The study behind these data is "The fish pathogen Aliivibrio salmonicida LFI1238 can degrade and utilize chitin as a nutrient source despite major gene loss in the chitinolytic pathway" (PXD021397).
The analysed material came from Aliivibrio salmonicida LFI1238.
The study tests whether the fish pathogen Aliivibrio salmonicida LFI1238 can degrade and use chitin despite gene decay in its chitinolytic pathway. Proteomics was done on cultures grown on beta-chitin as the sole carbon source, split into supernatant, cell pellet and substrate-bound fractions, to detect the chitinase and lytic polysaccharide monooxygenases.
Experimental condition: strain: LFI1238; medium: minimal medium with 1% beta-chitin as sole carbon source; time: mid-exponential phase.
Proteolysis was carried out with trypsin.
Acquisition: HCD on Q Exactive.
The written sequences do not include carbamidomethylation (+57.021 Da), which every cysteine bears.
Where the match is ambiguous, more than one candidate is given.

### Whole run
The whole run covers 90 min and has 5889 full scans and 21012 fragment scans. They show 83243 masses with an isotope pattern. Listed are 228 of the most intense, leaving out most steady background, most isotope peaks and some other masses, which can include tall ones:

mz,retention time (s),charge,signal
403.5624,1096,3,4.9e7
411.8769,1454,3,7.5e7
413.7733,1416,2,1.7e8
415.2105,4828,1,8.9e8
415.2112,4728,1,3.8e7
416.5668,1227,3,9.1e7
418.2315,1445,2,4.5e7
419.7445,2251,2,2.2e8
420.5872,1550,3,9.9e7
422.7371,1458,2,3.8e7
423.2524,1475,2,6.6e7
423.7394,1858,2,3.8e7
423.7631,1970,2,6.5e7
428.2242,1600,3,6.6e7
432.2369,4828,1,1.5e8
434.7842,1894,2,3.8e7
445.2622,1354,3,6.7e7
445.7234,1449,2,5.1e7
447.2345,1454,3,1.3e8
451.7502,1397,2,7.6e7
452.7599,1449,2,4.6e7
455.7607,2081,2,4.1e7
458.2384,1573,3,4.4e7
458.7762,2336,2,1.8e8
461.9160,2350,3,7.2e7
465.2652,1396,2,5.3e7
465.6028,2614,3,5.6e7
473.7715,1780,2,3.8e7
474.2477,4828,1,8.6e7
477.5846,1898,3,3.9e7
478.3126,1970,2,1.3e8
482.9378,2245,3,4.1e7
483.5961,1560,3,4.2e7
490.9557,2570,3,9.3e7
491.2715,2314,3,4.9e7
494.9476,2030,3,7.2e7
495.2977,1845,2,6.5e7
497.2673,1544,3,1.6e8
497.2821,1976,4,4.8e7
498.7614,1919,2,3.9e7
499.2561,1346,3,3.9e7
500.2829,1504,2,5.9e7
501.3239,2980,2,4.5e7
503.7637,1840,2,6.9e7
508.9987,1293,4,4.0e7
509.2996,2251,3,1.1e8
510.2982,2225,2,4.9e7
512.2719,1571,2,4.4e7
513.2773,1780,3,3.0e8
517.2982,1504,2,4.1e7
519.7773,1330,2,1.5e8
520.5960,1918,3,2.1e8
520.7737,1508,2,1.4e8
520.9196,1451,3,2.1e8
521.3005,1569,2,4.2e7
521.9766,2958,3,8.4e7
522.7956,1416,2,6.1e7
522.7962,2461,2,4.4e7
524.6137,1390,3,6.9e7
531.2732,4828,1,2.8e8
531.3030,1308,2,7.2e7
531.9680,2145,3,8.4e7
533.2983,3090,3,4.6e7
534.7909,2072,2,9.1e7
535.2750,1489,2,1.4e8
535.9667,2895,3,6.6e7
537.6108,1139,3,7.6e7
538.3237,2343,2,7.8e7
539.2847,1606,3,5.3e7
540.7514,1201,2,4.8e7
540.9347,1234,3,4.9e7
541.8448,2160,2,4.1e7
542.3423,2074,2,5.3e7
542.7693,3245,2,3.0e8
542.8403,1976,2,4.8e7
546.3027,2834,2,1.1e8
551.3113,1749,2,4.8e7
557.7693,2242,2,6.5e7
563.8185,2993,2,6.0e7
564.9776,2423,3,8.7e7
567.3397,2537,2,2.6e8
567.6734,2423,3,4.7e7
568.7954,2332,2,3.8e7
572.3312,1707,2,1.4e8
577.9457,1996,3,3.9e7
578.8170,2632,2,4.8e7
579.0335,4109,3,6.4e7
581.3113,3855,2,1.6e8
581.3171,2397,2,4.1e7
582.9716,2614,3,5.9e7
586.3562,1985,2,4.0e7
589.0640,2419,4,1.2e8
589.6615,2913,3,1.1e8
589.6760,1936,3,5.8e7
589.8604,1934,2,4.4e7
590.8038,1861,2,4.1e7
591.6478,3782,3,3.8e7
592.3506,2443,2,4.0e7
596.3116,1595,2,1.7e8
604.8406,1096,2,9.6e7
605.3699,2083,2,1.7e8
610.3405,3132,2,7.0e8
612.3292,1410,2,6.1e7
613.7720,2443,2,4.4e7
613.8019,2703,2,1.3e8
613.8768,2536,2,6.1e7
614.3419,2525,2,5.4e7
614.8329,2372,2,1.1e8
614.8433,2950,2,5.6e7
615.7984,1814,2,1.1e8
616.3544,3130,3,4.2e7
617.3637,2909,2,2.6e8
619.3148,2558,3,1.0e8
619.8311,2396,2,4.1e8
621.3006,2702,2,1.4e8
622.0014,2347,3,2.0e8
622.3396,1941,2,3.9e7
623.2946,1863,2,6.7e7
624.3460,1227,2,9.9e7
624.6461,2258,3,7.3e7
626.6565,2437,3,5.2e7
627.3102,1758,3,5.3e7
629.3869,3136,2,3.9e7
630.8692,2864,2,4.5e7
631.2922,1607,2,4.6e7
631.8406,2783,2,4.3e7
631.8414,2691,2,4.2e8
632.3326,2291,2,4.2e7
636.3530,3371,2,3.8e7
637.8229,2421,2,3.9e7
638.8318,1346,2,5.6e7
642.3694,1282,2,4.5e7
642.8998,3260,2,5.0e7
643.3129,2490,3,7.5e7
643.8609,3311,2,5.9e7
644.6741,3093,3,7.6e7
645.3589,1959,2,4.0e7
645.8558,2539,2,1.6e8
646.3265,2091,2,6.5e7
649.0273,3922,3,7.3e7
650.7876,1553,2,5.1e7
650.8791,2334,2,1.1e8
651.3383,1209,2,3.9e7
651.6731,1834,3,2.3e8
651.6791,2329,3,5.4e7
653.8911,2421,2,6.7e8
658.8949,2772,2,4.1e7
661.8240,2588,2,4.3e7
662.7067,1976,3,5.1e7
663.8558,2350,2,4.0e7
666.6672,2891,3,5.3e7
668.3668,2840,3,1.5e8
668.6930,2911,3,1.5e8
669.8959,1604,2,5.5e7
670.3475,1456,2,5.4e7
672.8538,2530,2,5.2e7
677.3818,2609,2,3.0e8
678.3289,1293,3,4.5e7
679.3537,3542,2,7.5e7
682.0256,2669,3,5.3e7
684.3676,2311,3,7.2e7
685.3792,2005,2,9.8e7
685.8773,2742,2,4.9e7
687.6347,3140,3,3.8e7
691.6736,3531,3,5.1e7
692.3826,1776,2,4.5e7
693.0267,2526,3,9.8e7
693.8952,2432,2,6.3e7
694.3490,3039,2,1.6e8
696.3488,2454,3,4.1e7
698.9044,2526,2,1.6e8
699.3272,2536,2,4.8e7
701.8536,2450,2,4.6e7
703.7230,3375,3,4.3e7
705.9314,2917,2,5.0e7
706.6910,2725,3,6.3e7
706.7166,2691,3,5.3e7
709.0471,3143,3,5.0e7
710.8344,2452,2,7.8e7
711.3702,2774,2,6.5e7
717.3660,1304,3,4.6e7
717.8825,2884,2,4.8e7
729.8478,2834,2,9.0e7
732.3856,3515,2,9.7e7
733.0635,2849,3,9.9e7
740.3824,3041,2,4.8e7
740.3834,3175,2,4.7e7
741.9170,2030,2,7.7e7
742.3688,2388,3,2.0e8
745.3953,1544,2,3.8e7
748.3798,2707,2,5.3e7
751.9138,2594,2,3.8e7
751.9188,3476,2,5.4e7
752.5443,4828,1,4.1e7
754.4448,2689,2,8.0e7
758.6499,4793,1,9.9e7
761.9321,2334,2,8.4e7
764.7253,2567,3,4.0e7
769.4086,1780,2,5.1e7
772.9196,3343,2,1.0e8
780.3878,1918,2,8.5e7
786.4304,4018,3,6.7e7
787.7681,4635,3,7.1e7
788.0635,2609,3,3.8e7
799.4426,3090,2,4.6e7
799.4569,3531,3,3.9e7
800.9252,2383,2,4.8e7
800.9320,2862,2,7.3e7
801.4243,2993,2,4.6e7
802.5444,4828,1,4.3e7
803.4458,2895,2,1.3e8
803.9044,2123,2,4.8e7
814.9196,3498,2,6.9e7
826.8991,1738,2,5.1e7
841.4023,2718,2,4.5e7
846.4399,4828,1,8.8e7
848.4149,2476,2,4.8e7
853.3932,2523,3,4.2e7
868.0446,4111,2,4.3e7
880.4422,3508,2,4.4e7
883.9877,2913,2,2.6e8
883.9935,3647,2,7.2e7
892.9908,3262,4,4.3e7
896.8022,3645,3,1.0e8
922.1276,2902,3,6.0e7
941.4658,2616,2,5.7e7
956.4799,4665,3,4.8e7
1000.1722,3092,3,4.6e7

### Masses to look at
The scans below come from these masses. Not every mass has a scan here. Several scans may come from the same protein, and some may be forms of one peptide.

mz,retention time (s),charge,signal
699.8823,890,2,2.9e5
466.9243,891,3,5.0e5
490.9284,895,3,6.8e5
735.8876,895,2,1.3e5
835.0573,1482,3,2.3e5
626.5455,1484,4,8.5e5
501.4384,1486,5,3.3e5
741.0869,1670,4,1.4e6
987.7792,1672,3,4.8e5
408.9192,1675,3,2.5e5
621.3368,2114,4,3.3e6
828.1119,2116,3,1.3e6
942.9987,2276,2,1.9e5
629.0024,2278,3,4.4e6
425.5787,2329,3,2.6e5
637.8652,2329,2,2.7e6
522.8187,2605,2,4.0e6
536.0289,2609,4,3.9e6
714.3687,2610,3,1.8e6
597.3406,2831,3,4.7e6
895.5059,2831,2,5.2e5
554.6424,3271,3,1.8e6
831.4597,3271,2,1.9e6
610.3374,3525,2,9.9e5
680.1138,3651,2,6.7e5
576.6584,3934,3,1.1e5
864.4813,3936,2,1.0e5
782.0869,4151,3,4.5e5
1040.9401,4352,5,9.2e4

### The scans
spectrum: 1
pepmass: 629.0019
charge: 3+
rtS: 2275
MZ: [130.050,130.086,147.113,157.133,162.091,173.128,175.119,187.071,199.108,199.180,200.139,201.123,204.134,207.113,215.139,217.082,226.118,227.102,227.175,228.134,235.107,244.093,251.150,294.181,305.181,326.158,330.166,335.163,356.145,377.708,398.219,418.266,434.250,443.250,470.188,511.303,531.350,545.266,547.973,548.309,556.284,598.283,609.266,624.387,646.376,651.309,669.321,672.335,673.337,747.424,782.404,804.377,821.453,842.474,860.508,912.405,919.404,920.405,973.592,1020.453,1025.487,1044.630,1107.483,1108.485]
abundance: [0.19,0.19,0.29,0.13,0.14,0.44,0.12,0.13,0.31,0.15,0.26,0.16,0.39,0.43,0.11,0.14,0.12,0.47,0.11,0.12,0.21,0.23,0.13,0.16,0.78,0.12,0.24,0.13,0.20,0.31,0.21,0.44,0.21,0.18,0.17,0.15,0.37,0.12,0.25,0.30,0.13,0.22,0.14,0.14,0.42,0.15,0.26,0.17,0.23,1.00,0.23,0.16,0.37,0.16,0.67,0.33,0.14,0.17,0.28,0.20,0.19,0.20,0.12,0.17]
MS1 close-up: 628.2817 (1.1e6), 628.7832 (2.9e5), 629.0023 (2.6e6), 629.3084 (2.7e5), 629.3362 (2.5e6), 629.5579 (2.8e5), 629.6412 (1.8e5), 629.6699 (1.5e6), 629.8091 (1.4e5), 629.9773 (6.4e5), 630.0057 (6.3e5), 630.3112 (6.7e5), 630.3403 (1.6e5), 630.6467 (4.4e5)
Candidates, best first:
* GGEPEENKAIITDILTGK (confidence 99%)
Protein: Anthranilate phosphoribosyltransferase (trpD, B6EJA5)
Peak identities: y1-NH3 (130.09) | y1 (147.11) | internal GE (187.07) | internal EP-CO (199.11) | internal II-CO (199.18) | internal KA (200.14) | y4-NH3(2+) (201.12) | y2 (204.13) | internal IT (215.14) | internal TD (217.08) | internal EP (227.10) | internal II (227.18) | b3 (244.09) | y3 (305.18) | internal ITD (330.17) | internal EPE (356.15) | y4 (418.27) | internal IITD (443.25) | b5 (470.19) | y5 (531.35) | y15(3+) (547.97) | y15(3+) M+1 (548.31) | internal PEENK (598.28) | y6 (646.38) | internal PEENKA (669.32) | y7 (747.42) | b15-NH3(2+) (782.40) | y15(2+) (821.45) | y8 (860.51) | b9 (912.41) | y9 (973.59) | b10 (1025.49) | y10 (1044.63)

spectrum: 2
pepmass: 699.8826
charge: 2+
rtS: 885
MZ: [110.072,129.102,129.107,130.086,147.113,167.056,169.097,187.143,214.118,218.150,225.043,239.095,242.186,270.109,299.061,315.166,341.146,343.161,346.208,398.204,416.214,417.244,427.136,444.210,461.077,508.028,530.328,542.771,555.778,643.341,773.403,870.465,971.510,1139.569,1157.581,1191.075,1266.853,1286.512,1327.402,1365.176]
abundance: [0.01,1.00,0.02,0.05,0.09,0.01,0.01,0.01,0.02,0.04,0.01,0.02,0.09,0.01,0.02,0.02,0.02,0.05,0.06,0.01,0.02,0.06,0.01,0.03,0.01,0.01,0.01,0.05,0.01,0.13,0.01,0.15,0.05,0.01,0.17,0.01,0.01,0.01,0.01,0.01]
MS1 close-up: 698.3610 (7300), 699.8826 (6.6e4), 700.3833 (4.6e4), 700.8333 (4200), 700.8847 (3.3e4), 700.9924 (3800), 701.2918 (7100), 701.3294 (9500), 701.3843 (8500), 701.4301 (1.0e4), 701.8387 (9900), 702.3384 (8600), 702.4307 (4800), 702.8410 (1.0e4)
Candidates, best first:
* IKGETPNEIAGAAK (confidence 99%)
Protein: Anthranilate phosphoribosyltransferase (trpD, B6EJA5)
Peak identities: y1-H2O (129.10) | y1-NH3 (130.09) | y1 (147.11) | y2 (218.15) | b2 (242.19) | internal KGE (315.17) | internal PNE (341.15) | y4 (346.21) | internal KGET (416.21) | y5 (417.24) | y6 (530.33) | y13(2+) (643.34) | y9 (870.47) | y10 (971.51) | y12-H2O (1139.57) | y12 (1157.58)

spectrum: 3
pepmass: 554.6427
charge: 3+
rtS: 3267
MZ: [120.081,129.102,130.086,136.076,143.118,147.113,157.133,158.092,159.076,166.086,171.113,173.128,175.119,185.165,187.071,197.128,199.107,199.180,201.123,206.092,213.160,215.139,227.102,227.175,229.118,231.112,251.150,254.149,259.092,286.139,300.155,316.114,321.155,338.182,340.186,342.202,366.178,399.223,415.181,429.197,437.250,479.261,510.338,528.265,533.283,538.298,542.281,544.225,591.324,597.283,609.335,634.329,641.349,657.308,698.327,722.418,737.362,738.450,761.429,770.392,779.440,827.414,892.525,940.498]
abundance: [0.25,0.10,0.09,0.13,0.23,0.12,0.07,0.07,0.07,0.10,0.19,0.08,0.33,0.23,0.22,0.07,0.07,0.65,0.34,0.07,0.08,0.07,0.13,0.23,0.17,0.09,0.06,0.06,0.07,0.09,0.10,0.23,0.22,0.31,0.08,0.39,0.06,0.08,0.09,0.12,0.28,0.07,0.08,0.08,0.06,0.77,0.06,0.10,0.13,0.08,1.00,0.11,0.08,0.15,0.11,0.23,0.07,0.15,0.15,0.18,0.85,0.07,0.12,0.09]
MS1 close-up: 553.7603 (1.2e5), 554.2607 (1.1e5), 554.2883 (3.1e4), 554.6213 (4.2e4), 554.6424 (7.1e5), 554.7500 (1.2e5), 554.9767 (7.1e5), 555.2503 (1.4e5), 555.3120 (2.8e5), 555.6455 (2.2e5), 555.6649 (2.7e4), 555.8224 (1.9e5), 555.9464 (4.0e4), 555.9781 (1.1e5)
Candidates, best first:
* LIDIGEEIGLATVYR (confidence 99%)
Protein: Ferric uptake regulation protein (fur, B6EHL8)
Peak identities: imm Y (136.08) | internal IG-CO (143.12) | y1-NH3 (158.09) | internal GE-CO (159.08) | internal IG (171.11) | internal TV-CO (173.13) | y1 (175.12) | internal GE (187.07) | a2 (199.18) | internal TV (201.12) | b2 (227.18) | internal ID (229.12) | internal EE (259.09) | internal DIG (286.14) | internal IGE (300.16) | internal GEE (316.11) | y2-NH3 (321.16) | y2 (338.18) | b3 (342.20) | internal IDIG (399.22) | internal DIGE (415.18) | internal IGEE (429.20) | y3 (437.25) | y4 (538.30) | y5-H2O (591.32) | y5 (609.34) | b6 (641.35) | y6 (722.42) | y7-H2O (761.43) | b7 (770.39) | y7 (779.44) | y8 (892.53) | b9 (940.50)

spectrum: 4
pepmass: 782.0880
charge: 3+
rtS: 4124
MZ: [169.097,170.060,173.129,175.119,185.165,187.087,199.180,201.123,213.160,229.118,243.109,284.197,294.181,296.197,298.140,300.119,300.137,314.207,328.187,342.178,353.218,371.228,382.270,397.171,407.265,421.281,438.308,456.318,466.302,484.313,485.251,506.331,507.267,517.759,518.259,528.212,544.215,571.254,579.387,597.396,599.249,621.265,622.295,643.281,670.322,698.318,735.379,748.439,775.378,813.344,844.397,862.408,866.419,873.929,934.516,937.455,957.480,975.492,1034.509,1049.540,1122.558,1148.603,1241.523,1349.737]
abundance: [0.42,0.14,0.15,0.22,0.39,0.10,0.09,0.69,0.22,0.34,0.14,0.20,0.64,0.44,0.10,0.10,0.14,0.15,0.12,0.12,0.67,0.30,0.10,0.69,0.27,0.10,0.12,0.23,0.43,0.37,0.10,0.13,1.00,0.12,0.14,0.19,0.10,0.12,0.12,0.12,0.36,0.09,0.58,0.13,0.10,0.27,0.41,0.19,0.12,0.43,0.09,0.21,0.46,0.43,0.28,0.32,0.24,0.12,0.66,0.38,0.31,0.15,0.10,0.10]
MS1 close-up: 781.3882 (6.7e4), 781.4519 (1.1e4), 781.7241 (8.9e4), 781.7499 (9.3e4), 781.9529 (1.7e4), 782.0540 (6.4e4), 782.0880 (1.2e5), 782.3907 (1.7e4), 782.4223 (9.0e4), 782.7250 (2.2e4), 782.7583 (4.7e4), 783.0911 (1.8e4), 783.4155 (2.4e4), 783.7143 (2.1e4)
Candidates, best first: none found
Part of the spectrum fits: ISLLGIPPSDMAVDWNQVIFK [z=3] - b2 (201.12) | y2 (294.18) | b3 (314.21) | y3 (407.27) | b5 (484.31) | y4 (506.33) | b6 (597.40) | y6 (748.44) | y7 (934.52) | y8 (1049.54) | y9 (1148.60)

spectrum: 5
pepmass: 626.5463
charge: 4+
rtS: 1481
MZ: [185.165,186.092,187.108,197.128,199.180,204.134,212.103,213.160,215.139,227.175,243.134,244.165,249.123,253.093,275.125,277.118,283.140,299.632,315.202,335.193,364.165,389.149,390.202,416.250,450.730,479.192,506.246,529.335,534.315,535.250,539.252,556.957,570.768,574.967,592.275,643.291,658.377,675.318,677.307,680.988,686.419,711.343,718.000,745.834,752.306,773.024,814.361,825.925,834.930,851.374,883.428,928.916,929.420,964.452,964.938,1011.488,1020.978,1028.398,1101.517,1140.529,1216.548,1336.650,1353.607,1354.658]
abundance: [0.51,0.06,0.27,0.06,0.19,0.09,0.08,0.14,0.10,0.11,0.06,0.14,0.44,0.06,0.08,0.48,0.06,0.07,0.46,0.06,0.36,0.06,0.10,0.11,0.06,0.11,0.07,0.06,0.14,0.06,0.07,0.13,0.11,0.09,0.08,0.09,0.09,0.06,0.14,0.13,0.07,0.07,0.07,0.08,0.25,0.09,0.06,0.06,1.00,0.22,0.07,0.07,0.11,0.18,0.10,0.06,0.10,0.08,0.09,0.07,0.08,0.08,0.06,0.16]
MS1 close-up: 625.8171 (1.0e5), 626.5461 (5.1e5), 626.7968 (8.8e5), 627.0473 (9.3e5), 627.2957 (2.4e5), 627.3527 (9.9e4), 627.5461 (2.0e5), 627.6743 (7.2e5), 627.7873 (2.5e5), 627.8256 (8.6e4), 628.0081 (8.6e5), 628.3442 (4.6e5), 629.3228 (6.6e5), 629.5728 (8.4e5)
Candidates, best first:
* SVFELATQHHHDHLVCLDCGK (confidence 99%)
Protein: Ferric uptake regulation protein (fur, B6EHL8)
Peak identities: b2 (187.11) | y2 (204.13) | y3 (364.17) | internal CLD (389.15) | internal FEL (390.20) | y4 (479.19) | y5 (592.28) | y16(3+) (643.29) | y11(2+) (677.31) | y17(3+) (680.99) | y12(2+) (745.83) | y6 (752.31) | y19(3+) (773.02) | y13(2+) (814.36) | y7 (851.37) | y15(2+) (928.92) | y15(2+) M+1 (929.42) | y8 (964.45) | y17(2+) (1020.98) | y9 (1101.52) | y10 (1216.55) | y11 (1353.61)

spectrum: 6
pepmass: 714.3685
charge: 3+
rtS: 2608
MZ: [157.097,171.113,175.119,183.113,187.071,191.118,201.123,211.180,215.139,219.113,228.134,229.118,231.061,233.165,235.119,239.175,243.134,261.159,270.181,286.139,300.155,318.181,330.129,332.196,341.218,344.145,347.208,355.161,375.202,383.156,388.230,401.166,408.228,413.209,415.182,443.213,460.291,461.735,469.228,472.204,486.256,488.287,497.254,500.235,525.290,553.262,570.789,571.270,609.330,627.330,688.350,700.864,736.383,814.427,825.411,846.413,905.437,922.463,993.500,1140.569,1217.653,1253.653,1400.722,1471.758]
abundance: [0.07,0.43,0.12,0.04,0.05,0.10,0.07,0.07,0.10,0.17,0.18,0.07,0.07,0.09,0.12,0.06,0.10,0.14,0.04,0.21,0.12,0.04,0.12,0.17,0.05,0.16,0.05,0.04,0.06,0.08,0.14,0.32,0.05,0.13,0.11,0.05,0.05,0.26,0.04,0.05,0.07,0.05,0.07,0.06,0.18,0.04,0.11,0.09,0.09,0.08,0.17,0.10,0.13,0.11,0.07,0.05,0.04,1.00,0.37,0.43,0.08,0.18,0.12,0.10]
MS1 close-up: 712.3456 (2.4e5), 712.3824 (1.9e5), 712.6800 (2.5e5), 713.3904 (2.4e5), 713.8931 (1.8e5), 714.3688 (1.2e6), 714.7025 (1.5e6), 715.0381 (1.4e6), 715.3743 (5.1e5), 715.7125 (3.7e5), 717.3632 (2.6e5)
Candidates, best first:
* AVDDLGVAFLFAPHYHGGVR (confidence 99%)
Protein: Anthranilate phosphoribosyltransferase (trpD, B6EJA5)
Peak identities: internal GV (157.10) | b2 (171.11) | y1 (175.12) | internal AF-CO (191.12) | internal DL-CO (201.12) | internal AF (219.11) | internal GVA (228.13) | internal DL (229.12) | internal DD (231.06) | internal FL-CO (233.17) | internal PH (235.12) | internal FL (261.16) | internal LGV (270.18) | b3 (286.14) | internal VAF (318.18) | internal VDD (330.13) | internal AFL (332.20) | internal LGVA (341.22) | internal DDL (344.15) | internal GVAF (375.20) | b4-H2O (383.16) | y4 (388.23) | b4 (401.17) | internal FLF (408.23) | y7(2+) (413.21) | internal VDDL (443.21) | y8(2+) (461.74) | y9(2+) (497.25) | y5 (525.29) | b6-H2O (553.26) | y10(2+) (570.79) | b6 (571.27) | y11(2+) (627.33) | y6 (688.35) | y12(2+) (700.86) | y13(2+) (736.38) | y15(2+) (814.43) | y7 (825.41) | y8-NH3 (905.44) | y8 (922.46) | y9 (993.50) | y10 (1140.57) | y11 (1253.65) | y12 (1400.72) | y13 (1471.76)

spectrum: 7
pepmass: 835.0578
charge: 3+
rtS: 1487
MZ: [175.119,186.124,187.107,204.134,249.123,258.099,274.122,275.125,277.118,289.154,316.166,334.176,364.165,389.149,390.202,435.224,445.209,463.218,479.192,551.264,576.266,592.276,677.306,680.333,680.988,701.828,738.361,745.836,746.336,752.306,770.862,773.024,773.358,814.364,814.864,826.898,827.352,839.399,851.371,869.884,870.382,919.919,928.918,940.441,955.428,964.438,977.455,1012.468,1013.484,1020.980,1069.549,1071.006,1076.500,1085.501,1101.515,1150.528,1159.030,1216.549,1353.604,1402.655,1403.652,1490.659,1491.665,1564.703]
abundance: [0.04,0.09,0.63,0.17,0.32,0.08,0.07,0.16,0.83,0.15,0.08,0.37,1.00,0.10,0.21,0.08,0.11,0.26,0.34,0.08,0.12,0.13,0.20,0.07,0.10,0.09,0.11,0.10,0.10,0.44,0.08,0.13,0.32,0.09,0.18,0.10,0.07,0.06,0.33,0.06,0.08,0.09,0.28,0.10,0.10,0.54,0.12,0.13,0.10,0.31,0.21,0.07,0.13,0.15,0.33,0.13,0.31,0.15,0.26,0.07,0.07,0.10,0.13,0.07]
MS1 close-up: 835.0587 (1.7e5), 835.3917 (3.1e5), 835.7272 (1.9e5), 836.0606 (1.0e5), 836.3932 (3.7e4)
Same neutral mass as scan 5, at another charge and at about the same time. Shared peaks include that scan's y10, y11, y11(2+), y12(2+), y13(2+), y15(2+), y17(2+) and y19(3+).
Candidates, best first:
* SVFELATQHHHDHLVCLDCGK (confidence 99%)
Protein: Ferric uptake regulation protein (fur, B6EHL8)
Peak identities: y2-H2O (186.12) | b2 (187.11) | y2 (204.13) | internal FE-CO (249.12) | internal CL (274.12) | internal HH (275.13) | internal FE (277.12) | b3-H2O (316.17) | b3 (334.18) | y3 (364.17) | internal CLD (389.15) | internal FEL (390.20) | a4 (435.22) | b4-H2O (445.21) | b4 (463.22) | y4 (479.19) | y9(2+) (551.26) | y5 (592.28) | y11(2+) (677.31) | b12(2+) (701.83) | y12(2+) (745.84) | y12(2+) M+1 (746.34) | y6 (752.31) | y19(3+) (773.02) | y19(3+) M+1 (773.36) | y13(2+) (814.36) | b14(2+) (826.90) | y7 (851.37) | y14-NH3(2+) (869.88) | y14-NH3(2+) M+1 (870.38) | y15-H2O(2+) (919.92) | y15(2+) (928.92) | y16-H2O(2+) (955.43) | y16(2+) (964.44) | y17-NH3(2+) (1012.47) | y17(2+) (1020.98) | y18-H2O(2+) (1076.50) | y18(2+) (1085.50) | y9 (1101.52) | b19(2+) (1150.53) | y19(2+) (1159.03) | y10 (1216.55) | y11 (1353.60) | b12 (1402.66) | b12 M+1 (1403.65) | y12 (1490.66) | y12 M+1 (1491.67)

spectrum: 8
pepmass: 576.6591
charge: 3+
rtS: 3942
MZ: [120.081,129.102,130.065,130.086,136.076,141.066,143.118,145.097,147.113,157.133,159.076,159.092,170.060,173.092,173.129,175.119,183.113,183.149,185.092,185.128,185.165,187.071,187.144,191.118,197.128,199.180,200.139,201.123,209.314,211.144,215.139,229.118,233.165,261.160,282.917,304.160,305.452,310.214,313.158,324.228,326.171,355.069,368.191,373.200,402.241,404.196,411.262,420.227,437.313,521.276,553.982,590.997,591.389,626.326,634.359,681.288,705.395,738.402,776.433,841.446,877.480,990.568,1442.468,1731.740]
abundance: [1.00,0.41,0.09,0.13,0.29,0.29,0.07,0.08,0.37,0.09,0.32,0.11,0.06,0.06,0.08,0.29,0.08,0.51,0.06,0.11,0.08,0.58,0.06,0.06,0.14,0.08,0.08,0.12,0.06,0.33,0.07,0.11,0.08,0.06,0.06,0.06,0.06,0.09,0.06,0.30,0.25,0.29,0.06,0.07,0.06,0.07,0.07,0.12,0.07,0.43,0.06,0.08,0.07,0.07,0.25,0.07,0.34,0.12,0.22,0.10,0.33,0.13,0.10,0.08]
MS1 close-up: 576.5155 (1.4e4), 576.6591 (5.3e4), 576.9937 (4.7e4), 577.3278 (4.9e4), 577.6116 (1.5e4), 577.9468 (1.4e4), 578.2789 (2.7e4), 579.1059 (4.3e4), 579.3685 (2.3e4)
Candidates, best first:
* GELDPILLTAALTCLK (confidence 99%)
Protein: Anthranilate phosphoribosyltransferase (trpD, B6EJA5)
Peak identities: y1-H2O (129.10) | y1-NH3 (130.09) | y1 (147.11) | a2 (159.08) | b2 (187.07) | internal PIL (324.23) | internal LDP (326.17) | y3 (420.23) | internal PILL (437.31) | y4 (521.28) | y5 (634.36) | y6 (705.40) | b7 (738.40) | y7 (776.43) | y8 (877.48) | y9 (990.57)

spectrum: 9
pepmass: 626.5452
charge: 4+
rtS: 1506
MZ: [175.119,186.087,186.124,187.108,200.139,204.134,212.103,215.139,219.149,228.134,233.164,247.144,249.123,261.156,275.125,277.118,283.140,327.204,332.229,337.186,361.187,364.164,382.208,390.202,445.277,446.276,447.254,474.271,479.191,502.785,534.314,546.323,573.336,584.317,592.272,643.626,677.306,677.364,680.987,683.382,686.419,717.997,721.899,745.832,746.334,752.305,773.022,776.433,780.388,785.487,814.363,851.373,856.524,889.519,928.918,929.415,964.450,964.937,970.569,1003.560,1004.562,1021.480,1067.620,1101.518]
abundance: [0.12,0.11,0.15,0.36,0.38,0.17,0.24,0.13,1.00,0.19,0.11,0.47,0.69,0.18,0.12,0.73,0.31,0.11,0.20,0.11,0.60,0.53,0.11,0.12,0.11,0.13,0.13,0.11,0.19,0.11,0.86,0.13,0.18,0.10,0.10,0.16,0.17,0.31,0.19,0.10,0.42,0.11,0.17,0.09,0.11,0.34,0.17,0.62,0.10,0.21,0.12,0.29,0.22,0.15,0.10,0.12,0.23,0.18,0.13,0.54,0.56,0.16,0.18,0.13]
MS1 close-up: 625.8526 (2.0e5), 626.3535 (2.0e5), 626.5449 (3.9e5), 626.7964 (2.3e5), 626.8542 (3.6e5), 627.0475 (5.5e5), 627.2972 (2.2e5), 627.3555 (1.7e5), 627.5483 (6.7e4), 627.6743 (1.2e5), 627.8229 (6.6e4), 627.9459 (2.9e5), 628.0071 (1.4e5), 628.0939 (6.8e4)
The same neutral mass as scan 7, in a different charge state and at about the same time. Recurring here: scan 7's y6, y7, y9, y11(2+), y12(2+), y13(2+), y15(2+) and y19(3+).
Candidates, best first:
* SVFELATQHHHDHLVCLDCGK (confidence 99%)
Protein: Ferric uptake regulation protein (fur, B6EHL8)
Peak identities: y2-H2O (186.12) | b2 (187.11) | y2 (204.13) | y3 (364.16) | internal FEL (390.20) | y4 (479.19) | y5 (592.27) | y11(2+) (677.31) | y17(3+) (680.99) | y12(2+) (745.83) | y12(2+) M+1 (746.33) | y6 (752.31) | y19(3+) (773.02) | y13(2+) (814.36) | y7 (851.37) | y15(2+) (928.92) | y15(2+) M+1 (929.42) | y8 (964.45) | y9 (1101.52)

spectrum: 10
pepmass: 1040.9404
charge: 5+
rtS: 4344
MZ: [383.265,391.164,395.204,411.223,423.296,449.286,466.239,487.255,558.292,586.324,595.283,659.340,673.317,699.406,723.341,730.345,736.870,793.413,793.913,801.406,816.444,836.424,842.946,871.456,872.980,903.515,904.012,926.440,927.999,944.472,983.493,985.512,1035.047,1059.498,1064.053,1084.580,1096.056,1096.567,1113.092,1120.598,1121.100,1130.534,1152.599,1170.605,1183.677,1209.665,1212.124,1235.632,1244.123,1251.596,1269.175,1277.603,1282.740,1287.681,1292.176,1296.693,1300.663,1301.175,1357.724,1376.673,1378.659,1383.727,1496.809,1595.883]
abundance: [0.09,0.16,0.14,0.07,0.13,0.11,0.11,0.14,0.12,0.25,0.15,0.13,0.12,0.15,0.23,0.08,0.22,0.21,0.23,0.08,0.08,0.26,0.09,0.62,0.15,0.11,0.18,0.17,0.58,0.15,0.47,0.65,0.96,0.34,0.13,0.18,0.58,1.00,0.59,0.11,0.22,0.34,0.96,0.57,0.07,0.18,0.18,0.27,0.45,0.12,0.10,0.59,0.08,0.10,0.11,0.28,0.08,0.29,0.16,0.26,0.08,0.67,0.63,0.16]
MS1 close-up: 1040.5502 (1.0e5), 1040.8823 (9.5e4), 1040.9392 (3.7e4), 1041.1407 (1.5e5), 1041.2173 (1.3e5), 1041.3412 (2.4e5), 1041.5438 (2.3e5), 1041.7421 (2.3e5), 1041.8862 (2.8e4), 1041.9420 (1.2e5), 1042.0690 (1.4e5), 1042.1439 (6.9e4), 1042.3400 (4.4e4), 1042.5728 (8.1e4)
Candidates, best first: unassigned
Part of the spectrum fits: FEPLVISSLLFLQEAGYR [z=2] - y3 (395.20) | y4 (466.24) | b4 (487.26) | b5 (586.32) | y5 (595.28) | b6 (699.41) | y6 (723.34) | y7 (836.42) | y8 (983.49) | y10 (1209.67) | y11 (1296.69) | y12 (1383.73) | y13 (1496.81) | y14 (1595.88)

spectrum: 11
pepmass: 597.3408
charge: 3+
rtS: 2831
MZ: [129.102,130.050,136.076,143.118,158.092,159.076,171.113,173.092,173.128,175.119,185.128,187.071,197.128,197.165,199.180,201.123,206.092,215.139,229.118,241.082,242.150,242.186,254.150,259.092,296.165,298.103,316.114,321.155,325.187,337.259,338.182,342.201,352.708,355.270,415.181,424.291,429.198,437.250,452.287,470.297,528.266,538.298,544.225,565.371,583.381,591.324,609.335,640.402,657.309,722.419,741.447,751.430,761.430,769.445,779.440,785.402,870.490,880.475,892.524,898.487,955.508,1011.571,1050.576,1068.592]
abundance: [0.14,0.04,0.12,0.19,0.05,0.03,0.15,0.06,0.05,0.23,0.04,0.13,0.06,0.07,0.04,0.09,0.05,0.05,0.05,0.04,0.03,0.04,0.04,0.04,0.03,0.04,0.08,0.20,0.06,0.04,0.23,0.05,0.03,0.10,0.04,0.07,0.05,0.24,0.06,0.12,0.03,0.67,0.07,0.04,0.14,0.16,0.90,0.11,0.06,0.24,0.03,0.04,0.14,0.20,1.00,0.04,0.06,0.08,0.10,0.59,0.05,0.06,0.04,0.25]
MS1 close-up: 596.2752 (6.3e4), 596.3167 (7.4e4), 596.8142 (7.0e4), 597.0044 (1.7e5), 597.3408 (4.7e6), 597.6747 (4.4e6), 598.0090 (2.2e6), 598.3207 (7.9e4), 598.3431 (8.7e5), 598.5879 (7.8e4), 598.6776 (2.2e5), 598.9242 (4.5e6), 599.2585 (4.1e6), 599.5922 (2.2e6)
Against scan 3, this peptide measures about 128.09 Da heavier. The peaks in common include that scan's y1, y2, y3, y4, y5, y6, y7 and y8. Shifted by that mass: scan 3's b2 to 355.27 (b3 here), b3 to 470.30 (b4 here), b6 to 769.45 (b7 here), b7 to 898.49 (b8 here), b9 to 1068.59 (b10 here).
Candidates, best first:
* KLIDIGEEIGLATVYR (confidence 99%)
Protein: Ferric uptake regulation protein (fur, B6EHL8)
Peak identities: imm Y (136.08) | internal IG-CO (143.12) | y1-NH3 (158.09) | internal GE-CO (159.08) | internal IG (171.11) | internal AT (173.09) | internal TV-CO (173.13) | y1 (175.12) | internal LA (185.13) | internal GE (187.07) | internal TV (201.12) | internal ID (229.12) | internal EE-H2O (241.08) | internal GLA (242.15) | b2 (242.19) | internal EE (259.09) | y5-H2O(2+) (296.17) | internal GEE-H2O (298.10) | internal GEE (316.11) | y2-NH3 (321.16) | b3-H2O (337.26) | y2 (338.18) | internal LID (342.20) | y6-H2O(2+) (352.71) | b3 (355.27) | internal DIGE (415.18) | internal IGEE (429.20) | y3 (437.25) | b4-H2O (452.29) | b4 (470.30) | y4 (538.30) | b5-H2O (565.37) | b5 (583.38) | y5-H2O (591.32) | y5 (609.34) | b6 (640.40) | y6 (722.42) | a7 (741.45) | b7-H2O (751.43) | y7-H2O (761.43) | b7 (769.45) | y7 (779.44) | a8 (870.49) | b8-H2O (880.48) | y8 (892.52) | b8 (898.49) | b9 (1011.57) | b10-H2O (1050.58) | b10 (1068.59)

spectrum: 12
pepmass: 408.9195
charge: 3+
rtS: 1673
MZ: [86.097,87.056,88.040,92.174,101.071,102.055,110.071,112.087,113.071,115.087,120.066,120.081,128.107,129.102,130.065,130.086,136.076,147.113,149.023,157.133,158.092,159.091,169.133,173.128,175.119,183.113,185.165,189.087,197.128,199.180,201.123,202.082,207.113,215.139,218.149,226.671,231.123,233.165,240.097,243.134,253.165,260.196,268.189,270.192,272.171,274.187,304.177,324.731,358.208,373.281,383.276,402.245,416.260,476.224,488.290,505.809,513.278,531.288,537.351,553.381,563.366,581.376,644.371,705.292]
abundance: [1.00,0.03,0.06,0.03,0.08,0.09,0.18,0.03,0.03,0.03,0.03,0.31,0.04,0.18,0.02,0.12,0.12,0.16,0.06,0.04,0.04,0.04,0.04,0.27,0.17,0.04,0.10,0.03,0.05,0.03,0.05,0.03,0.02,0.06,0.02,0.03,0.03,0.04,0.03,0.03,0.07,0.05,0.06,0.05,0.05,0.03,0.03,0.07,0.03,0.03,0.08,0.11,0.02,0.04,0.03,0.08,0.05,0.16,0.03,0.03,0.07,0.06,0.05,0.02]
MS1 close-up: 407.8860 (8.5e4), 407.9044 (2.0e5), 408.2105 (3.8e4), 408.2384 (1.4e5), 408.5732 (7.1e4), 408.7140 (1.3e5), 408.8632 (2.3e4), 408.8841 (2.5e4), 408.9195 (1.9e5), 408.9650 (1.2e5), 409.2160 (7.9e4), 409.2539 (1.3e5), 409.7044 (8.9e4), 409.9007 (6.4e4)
Candidates, best first:
* LRLPTLEQVR (confidence 99%)
Protein: Membrane protein (VSAL_I1074, B6EIW5)
Peak identities: imm L/I (86.10) | imm Q (101.07) | imm E (102.06) | imm R-NH3 (112.09) | y1-NH3 (158.09) | y1 (175.12) | b2-NH3 (253.17) | b2 (270.19) | y2 (274.19) | b3 (383.28) | y3 (402.25) | y4-H2O (513.28) | y4 (531.29) | a5 (553.38) | b5-H2O (563.37) | b5 (581.38) | y5 (644.37)

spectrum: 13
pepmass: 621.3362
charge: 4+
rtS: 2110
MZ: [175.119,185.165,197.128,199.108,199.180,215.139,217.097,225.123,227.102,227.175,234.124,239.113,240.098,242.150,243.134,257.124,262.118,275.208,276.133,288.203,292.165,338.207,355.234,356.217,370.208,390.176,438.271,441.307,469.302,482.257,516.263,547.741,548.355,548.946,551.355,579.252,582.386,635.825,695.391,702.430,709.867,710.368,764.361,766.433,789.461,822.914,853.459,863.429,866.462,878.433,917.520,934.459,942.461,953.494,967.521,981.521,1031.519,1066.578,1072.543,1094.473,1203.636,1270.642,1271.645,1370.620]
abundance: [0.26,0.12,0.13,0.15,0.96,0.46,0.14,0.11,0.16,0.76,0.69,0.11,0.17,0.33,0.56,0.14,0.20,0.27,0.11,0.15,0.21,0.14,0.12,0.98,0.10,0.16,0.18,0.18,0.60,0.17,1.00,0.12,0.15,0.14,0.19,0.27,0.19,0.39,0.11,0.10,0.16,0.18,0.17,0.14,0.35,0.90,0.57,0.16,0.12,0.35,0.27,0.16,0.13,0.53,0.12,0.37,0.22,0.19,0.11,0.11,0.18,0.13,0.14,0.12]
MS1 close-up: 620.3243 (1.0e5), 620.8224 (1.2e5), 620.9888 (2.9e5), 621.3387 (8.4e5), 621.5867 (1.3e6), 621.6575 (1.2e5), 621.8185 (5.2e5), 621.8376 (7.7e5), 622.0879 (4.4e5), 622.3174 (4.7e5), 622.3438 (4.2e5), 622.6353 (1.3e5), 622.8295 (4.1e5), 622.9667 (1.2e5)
Candidates, best first:
* ILEILQQPESQHISAEDLYKK (confidence 99%)
Protein: Ferric uptake regulation protein (fur, B6EHL8)
Peak identities: internal PE-CO (199.11) | a2 (199.18) | internal LE-CO (215.14) | internal LE-H2O (225.12) | internal PE (227.10) | b2 (227.18) | internal LQ (242.15) | internal LE (243.13) | internal QQ (257.12) | y2 (275.21) | internal YK (292.17) | b3-H2O (338.21) | internal ILQ (355.23) | b3 (356.22) | internal LQQ (370.21) | y3 (438.27) | a4 (441.31) | b4 (469.30) | y14(3+) (548.95) | y4 (551.36) | internal PESQH (579.25) | b5 (582.39) | y12(2+) (709.87) | y12(2+) M+1 (710.37) | y14(2+) (822.91) | y7 (866.46) | y15-NH3(2+) (878.43) | y16-NH3(2+) (942.46) | y8 (953.49) | y9 (1066.58) | y10 (1203.64)
Further peaks fit a co-eluting peptide: NFQSAM[Oxidation]FILR [z=2] - y1 (175.12) | b2 (262.12) | y2 (288.20) | b3 (390.18) | y4 (548.36) | y5 (695.39) | y6 (766.43) | y7 (853.46) | y8 (981.52)

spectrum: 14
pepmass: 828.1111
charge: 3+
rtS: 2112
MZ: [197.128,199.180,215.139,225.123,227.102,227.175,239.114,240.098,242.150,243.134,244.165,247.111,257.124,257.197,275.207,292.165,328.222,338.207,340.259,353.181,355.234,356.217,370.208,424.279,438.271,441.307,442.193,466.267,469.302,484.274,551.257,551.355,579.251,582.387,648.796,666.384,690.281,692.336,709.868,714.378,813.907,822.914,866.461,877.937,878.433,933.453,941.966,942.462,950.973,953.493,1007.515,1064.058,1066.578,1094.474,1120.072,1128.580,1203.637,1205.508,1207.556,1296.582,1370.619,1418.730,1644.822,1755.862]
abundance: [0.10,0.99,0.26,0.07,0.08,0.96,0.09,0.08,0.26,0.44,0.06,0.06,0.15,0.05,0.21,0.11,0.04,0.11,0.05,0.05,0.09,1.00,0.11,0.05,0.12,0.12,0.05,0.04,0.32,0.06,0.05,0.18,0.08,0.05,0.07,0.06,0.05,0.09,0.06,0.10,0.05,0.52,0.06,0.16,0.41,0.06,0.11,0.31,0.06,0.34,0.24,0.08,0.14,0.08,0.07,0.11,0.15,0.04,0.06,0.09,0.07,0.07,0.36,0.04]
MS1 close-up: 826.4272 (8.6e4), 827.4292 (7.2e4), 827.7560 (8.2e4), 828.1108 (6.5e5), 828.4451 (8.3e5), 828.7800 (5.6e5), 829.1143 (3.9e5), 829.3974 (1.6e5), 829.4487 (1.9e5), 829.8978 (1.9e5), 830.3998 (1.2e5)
Same neutral mass as scan 13, in a different charge state and at about the same time. Recurring here: scan 13's y3, y4, y7, y8, y9, y10, y12(2+) and y14(2+).
Candidates, best first:
* ILEILQQPESQHISAEDLYKK (confidence 99%)
Protein: Ferric uptake regulation protein (fur, B6EHL8)
Peak identities: a2 (199.18) | internal LE-CO (215.14) | internal LE-H2O (225.12) | internal PE (227.10) | b2 (227.18) | internal LQ (242.15) | internal LE (243.13) | internal QQ (257.12) | y2-H2O (257.20) | y2 (275.21) | internal YK (292.17) | a3 (328.22) | b3-H2O (338.21) | internal ILQ (355.23) | b3 (356.22) | internal LQQ (370.21) | y3 (438.27) | a4 (441.31) | internal QPES (442.19) | b4 (469.30) | internal EILQ (484.27) | y4 (551.36) | internal PESQH (579.25) | b5 (582.39) | y5 (666.38) | internal PESQHI (692.34) | y12(2+) (709.87) | y14-H2O(2+) (813.91) | y14(2+) (822.91) | y7 (866.46) | y15-H2O(2+) (877.94) | y15-NH3(2+) (878.43) | y16-H2O(2+) (941.97) | y16-NH3(2+) (942.46) | y16(2+) (950.97) | y8 (953.49) | y17(2+) (1007.52) | y18(2+) (1064.06) | y9 (1066.58) | y19-NH3(2+) (1120.07) | y19(2+) (1128.58) | y10 (1203.64) | y12 (1418.73) | y14 (1644.82) | y15-NH3 (1755.86)

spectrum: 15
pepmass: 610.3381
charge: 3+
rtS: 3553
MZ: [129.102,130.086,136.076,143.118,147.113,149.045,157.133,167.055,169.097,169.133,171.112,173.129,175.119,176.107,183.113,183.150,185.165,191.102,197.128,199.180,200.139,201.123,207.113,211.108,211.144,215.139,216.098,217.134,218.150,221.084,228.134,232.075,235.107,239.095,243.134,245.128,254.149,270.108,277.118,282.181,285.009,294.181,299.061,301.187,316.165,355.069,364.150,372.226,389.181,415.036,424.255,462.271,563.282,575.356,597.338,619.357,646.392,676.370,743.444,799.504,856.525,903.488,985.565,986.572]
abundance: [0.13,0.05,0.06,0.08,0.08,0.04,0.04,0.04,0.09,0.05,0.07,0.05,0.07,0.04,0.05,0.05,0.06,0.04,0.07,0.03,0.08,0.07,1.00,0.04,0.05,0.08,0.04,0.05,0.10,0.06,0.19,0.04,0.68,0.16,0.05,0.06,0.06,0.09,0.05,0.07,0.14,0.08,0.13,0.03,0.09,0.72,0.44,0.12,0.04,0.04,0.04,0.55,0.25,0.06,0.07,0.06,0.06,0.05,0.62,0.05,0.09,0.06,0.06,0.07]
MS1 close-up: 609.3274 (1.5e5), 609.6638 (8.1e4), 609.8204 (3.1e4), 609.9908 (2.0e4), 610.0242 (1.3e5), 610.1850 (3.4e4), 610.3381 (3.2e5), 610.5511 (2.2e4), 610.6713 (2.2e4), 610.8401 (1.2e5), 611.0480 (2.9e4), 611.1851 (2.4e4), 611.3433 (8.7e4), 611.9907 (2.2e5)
Candidates, best first:
* GTDAQLGAIAVNVSLLMR (confidence 25%)
Protein: Anthranilate phosphoribosyltransferase (trpD, B6EJA5), if the peptide is right
Peak identities: y1 (175.12) | y5 (619.36) | y9-NH3 (985.57) | y9-NH3 M+1 (986.57)
Further peaks fit a co-eluting peptide: SFELPALPFAK [z=2] - y1 (147.11) | y2 (218.15) | b2 (235.11) | b3 (364.15) | y4 (462.27) | y5 (575.36) | y6 (646.39) | y7 (743.44) | y8 (856.53)

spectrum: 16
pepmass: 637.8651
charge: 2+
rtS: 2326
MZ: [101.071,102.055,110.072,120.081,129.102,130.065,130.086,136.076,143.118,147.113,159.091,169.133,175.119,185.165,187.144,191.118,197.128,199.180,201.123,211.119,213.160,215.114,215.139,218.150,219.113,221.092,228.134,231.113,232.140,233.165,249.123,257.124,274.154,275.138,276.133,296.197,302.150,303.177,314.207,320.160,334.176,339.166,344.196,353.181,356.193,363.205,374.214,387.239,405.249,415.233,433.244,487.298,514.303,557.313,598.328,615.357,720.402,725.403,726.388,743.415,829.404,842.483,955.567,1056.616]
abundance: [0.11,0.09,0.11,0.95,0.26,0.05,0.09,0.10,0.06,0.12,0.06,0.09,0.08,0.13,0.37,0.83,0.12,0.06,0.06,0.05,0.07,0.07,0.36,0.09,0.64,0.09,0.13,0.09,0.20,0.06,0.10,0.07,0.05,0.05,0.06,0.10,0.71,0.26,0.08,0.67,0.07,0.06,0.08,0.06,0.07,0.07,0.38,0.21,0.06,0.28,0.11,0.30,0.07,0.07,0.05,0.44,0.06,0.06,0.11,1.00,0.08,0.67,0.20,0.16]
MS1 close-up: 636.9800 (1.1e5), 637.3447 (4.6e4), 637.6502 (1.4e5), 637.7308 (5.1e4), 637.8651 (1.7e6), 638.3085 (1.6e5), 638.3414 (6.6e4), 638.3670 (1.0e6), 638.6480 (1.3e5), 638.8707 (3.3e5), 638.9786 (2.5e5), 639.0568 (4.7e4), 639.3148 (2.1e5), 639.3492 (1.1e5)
Candidates, best first:
* AFTLVQQLAARG (confidence 99%)
Protein: Anthranilate phosphoribosyltransferase (trpD, B6EJA5)
Peak identities: imm Q (101.07) | imm F (120.08) | internal LV-CO (185.17) | internal TL-CO (187.14) | a2 (191.12) | internal TL-H2O (197.13) | internal LV (213.16) | y2-NH3 (215.11) | internal TL (215.14) | b2 (219.11) | internal VQ (228.13) | internal FT-H2O (231.11) | y2 (232.14) | internal FT (249.12) | internal QQ (257.12) | internal TLV-H2O (296.20) | b3-H2O (302.15) | y3 (303.18) | internal TLV (314.21) | b3 (320.16) | internal VQQ (356.19) | y4 (374.21) | a4 (405.25) | b4-H2O (415.23) | b4 (433.24) | y5 (487.30) | b5-H2O (514.30) | y6-NH3 (598.33) | y6 (615.36) | y7-NH3 (726.39) | y7 (743.42) | y8 (842.48) | y9 (955.57) | y10 (1056.62)

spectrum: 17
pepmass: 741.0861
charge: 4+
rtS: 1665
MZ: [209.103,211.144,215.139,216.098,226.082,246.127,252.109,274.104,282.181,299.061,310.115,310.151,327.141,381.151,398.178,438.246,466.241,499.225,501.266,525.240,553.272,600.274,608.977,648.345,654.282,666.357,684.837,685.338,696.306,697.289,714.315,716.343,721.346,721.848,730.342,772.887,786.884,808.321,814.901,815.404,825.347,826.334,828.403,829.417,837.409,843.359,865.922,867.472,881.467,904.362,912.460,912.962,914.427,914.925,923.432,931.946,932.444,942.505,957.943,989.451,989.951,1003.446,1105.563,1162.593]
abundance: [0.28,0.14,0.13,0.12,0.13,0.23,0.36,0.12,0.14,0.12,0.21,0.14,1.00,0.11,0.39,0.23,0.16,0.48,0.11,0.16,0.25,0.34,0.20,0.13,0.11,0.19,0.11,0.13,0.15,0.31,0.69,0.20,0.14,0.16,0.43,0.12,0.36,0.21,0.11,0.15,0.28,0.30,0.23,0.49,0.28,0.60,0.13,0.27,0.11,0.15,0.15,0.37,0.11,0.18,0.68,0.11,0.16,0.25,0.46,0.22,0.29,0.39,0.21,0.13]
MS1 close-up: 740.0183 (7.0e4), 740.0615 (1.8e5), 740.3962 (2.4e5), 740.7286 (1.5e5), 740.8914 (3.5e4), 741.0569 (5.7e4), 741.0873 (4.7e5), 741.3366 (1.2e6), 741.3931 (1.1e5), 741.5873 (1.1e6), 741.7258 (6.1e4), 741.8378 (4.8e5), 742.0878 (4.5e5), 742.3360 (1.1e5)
Candidates, best first:
* LTNHSLYLYGHCITGDCIENTTAHNG (confidence 99%)
Protein: Ferric uptake regulation protein (fur, B6EHL8)
Peak identities: internal AH (209.10) | b2 (215.14) | internal TN (216.10) | internal NH (252.11) | internal TGD (274.10) | y3-NH3 (310.12) | internal TAH (310.15) | y3 (327.14) | y4-NH3 (381.15) | y4 (398.18) | a4 (438.25) | b4 (466.24) | y5 (499.23) | b5 (553.27) | y6 (600.27) | b6-H2O (648.35) | b6 (666.36) | y7-H2O (696.31) | y7-NH3 (697.29) | y7 (714.32) | b12(2+) (730.34) | b13(2+) (786.88) | y8-H2O (825.35) | y8-NH3 (826.33) | b14-H2O(2+) (828.40) | b7 (829.42) | b14(2+) (837.41) | y8 (843.36) | b15(2+) (865.92) | b16-H2O(2+) (914.43) | b16-NH3(2+) (914.93) | b16(2+) (923.43) | b8 (942.51) | b17(2+) (1003.45) | b9 (1105.56) | b10 (1162.59)

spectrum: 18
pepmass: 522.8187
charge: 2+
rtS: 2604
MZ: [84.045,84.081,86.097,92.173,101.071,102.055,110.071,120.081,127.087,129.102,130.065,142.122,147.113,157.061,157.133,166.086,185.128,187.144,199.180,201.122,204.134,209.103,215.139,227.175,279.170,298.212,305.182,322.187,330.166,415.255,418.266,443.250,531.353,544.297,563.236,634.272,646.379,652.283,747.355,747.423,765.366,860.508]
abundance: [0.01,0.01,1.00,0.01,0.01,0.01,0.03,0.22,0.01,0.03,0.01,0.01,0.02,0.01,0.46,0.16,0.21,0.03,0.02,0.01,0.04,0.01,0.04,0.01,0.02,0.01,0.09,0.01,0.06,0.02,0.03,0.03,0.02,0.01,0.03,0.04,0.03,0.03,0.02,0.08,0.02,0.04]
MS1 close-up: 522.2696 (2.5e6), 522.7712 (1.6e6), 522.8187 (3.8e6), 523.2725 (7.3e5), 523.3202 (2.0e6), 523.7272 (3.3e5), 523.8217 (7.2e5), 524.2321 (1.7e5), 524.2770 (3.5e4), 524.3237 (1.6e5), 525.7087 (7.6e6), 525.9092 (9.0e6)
Against scan 1, the neutral mass is about 840.36 Da lighter. The peaks in common include that scan's y1, y2, y3, y4, y5, y6, y7 and y8. Shifted by that mass: scan 1's b10 to 185.13 (b2 here).
Candidates, best first:
* AIITDILTGK (confidence 99%)
Protein: Anthranilate phosphoribosyltransferase (trpD, B6EJA5)
Peak identities: imm K-NH3 (84.08) | imm L/I (86.10) | y1-H2O (129.10) | y1 (147.11) | a2 (157.13) | b2 (185.13) | internal IT-CO (187.14) | internal II-CO (199.18) | y2 (204.13) | internal IT (215.14) | internal II (227.18) | b3 (298.21) | y3 (305.18) | internal ITD (330.17) | y4 (418.27) | internal IITD (443.25) | y5 (531.35) | y6 (646.38) | y7 (747.42) | y8 (860.51)

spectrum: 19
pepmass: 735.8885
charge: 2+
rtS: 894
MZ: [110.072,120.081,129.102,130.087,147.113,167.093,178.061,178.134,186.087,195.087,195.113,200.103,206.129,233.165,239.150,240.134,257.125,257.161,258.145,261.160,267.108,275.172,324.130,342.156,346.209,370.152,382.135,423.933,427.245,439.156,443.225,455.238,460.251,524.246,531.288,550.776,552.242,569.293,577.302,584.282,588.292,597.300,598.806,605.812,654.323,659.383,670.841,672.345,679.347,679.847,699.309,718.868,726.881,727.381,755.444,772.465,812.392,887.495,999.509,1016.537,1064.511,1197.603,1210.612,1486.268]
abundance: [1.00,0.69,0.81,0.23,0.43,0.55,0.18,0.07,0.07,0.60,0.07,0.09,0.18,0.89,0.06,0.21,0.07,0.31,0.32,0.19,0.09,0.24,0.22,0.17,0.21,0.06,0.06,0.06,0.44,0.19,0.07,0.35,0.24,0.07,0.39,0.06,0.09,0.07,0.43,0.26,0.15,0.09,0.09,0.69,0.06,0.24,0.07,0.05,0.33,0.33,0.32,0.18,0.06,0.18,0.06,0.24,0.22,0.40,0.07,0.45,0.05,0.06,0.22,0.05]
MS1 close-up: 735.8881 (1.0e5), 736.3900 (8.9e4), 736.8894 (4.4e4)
Candidates, best first:
* LFGHEDLKANAQK (confidence 99%)
Protein: Anthranilate phosphoribosyltransferase (trpD, B6EJA5)
Peak identities: imm H (110.07) | imm F (120.08) | y1-H2O (129.10) | y1-NH3 (130.09) | y1 (147.11) | internal GH-CO (167.09) | internal AN (186.09) | internal GH (195.09) | internal AQ (200.10) | a2 (233.17) | internal ANA (257.13) | y2-H2O (257.16) | y2-NH3 (258.15) | b2 (261.16) | internal HE (267.11) | y2 (275.17) | internal GHE (324.13) | internal FGH (342.16) | y3 (346.21) | internal HED (382.14) | a4 (427.25) | internal GHED (439.16) | y4-NH3 (443.23) | b4 (455.24) | y4 (460.25) | y5 (531.29) | y10(2+) (577.30) | b5 (584.28) | y11-NH3(2+) (597.30) | b11(2+) (598.81) | y11(2+) (605.81) | b12-NH3(2+) (654.32) | y6 (659.38) | y12(2+) (679.35) | y12(2+) M+1 (679.85) | b6 (699.31) | precursor-H2O(2+) (726.88) | precursor-NH3(2+) (727.38) | y7-NH3 (755.44) | y7 (772.47) | b7 (812.39) | y8 (887.50) | y9-NH3 (999.51) | y9 (1016.54) | y11 (1210.61)

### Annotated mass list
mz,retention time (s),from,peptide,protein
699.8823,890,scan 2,IKGETPNEIAGAAK,trpD
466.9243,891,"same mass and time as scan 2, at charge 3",IKGETPNEIAGAAK,trpD
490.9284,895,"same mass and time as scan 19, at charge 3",LFGHEDLKANAQK,trpD
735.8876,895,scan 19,LFGHEDLKANAQK,trpD
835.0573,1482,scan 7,SVFELATQHHHDHLVCLDCGK,fur
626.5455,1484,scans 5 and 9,SVFELATQHHHDHLVCLDCGK,fur
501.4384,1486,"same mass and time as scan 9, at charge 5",SVFELATQHHHDHLVCLDCGK,fur
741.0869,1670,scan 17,LTNHSLYLYGHCITGDCIENTTAHNG,fur
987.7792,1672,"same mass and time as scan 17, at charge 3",LTNHSLYLYGHCITGDCIENTTAHNG,fur
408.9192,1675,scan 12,LRLPTLEQVR,Membrane protein (B6EIW5)
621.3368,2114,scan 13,ILEILQQPESQHISAEDLYKK,fur
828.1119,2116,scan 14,ILEILQQPESQHISAEDLYKK,fur
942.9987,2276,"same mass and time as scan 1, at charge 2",GGEPEENKAIITDILTGK,trpD
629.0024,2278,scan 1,GGEPEENKAIITDILTGK,trpD
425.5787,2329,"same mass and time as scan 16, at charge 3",AFTLVQQLAARG,trpD
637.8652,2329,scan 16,AFTLVQQLAARG,trpD
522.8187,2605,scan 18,AIITDILTGK,trpD
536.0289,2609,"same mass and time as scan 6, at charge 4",AVDDLGVAFLFAPHYHGGVR,trpD
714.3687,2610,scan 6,AVDDLGVAFLFAPHYHGGVR,trpD
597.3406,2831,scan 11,KLIDIGEEIGLATVYR,fur
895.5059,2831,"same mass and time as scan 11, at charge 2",KLIDIGEEIGLATVYR,fur
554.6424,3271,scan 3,LIDIGEEIGLATVYR,fur
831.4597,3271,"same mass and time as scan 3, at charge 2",LIDIGEEIGLATVYR,fur
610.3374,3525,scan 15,GTDAQLGAIAVNVSLLMR (only a guess),"trpD, if the peptide is right"
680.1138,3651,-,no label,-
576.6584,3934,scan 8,GELDPILLTAALTCLK,trpD
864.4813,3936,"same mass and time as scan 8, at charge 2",GELDPILLTAALTCLK,trpD
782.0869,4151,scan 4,no label,-
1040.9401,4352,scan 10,no label,-

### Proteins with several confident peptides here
- Scans 1, 2, 6, 8, 16, 18 and 19: 7 peptides of Anthranilate phosphoribosyltransferase (trpD, B6EJA5). These scans cover residues 32-61, 143-162, 266-283, 302-314 and 324-335 of its 335 residues. Scan 15 may belong here too.
- Scans 3, 5, 7, 9, 11, 13, 14 and 17: 5 peptides of Ferric uptake regulation protein (fur, B6EHL8). These scans cover residues 22-57, 78-98 and 122-147 of its 147 residues.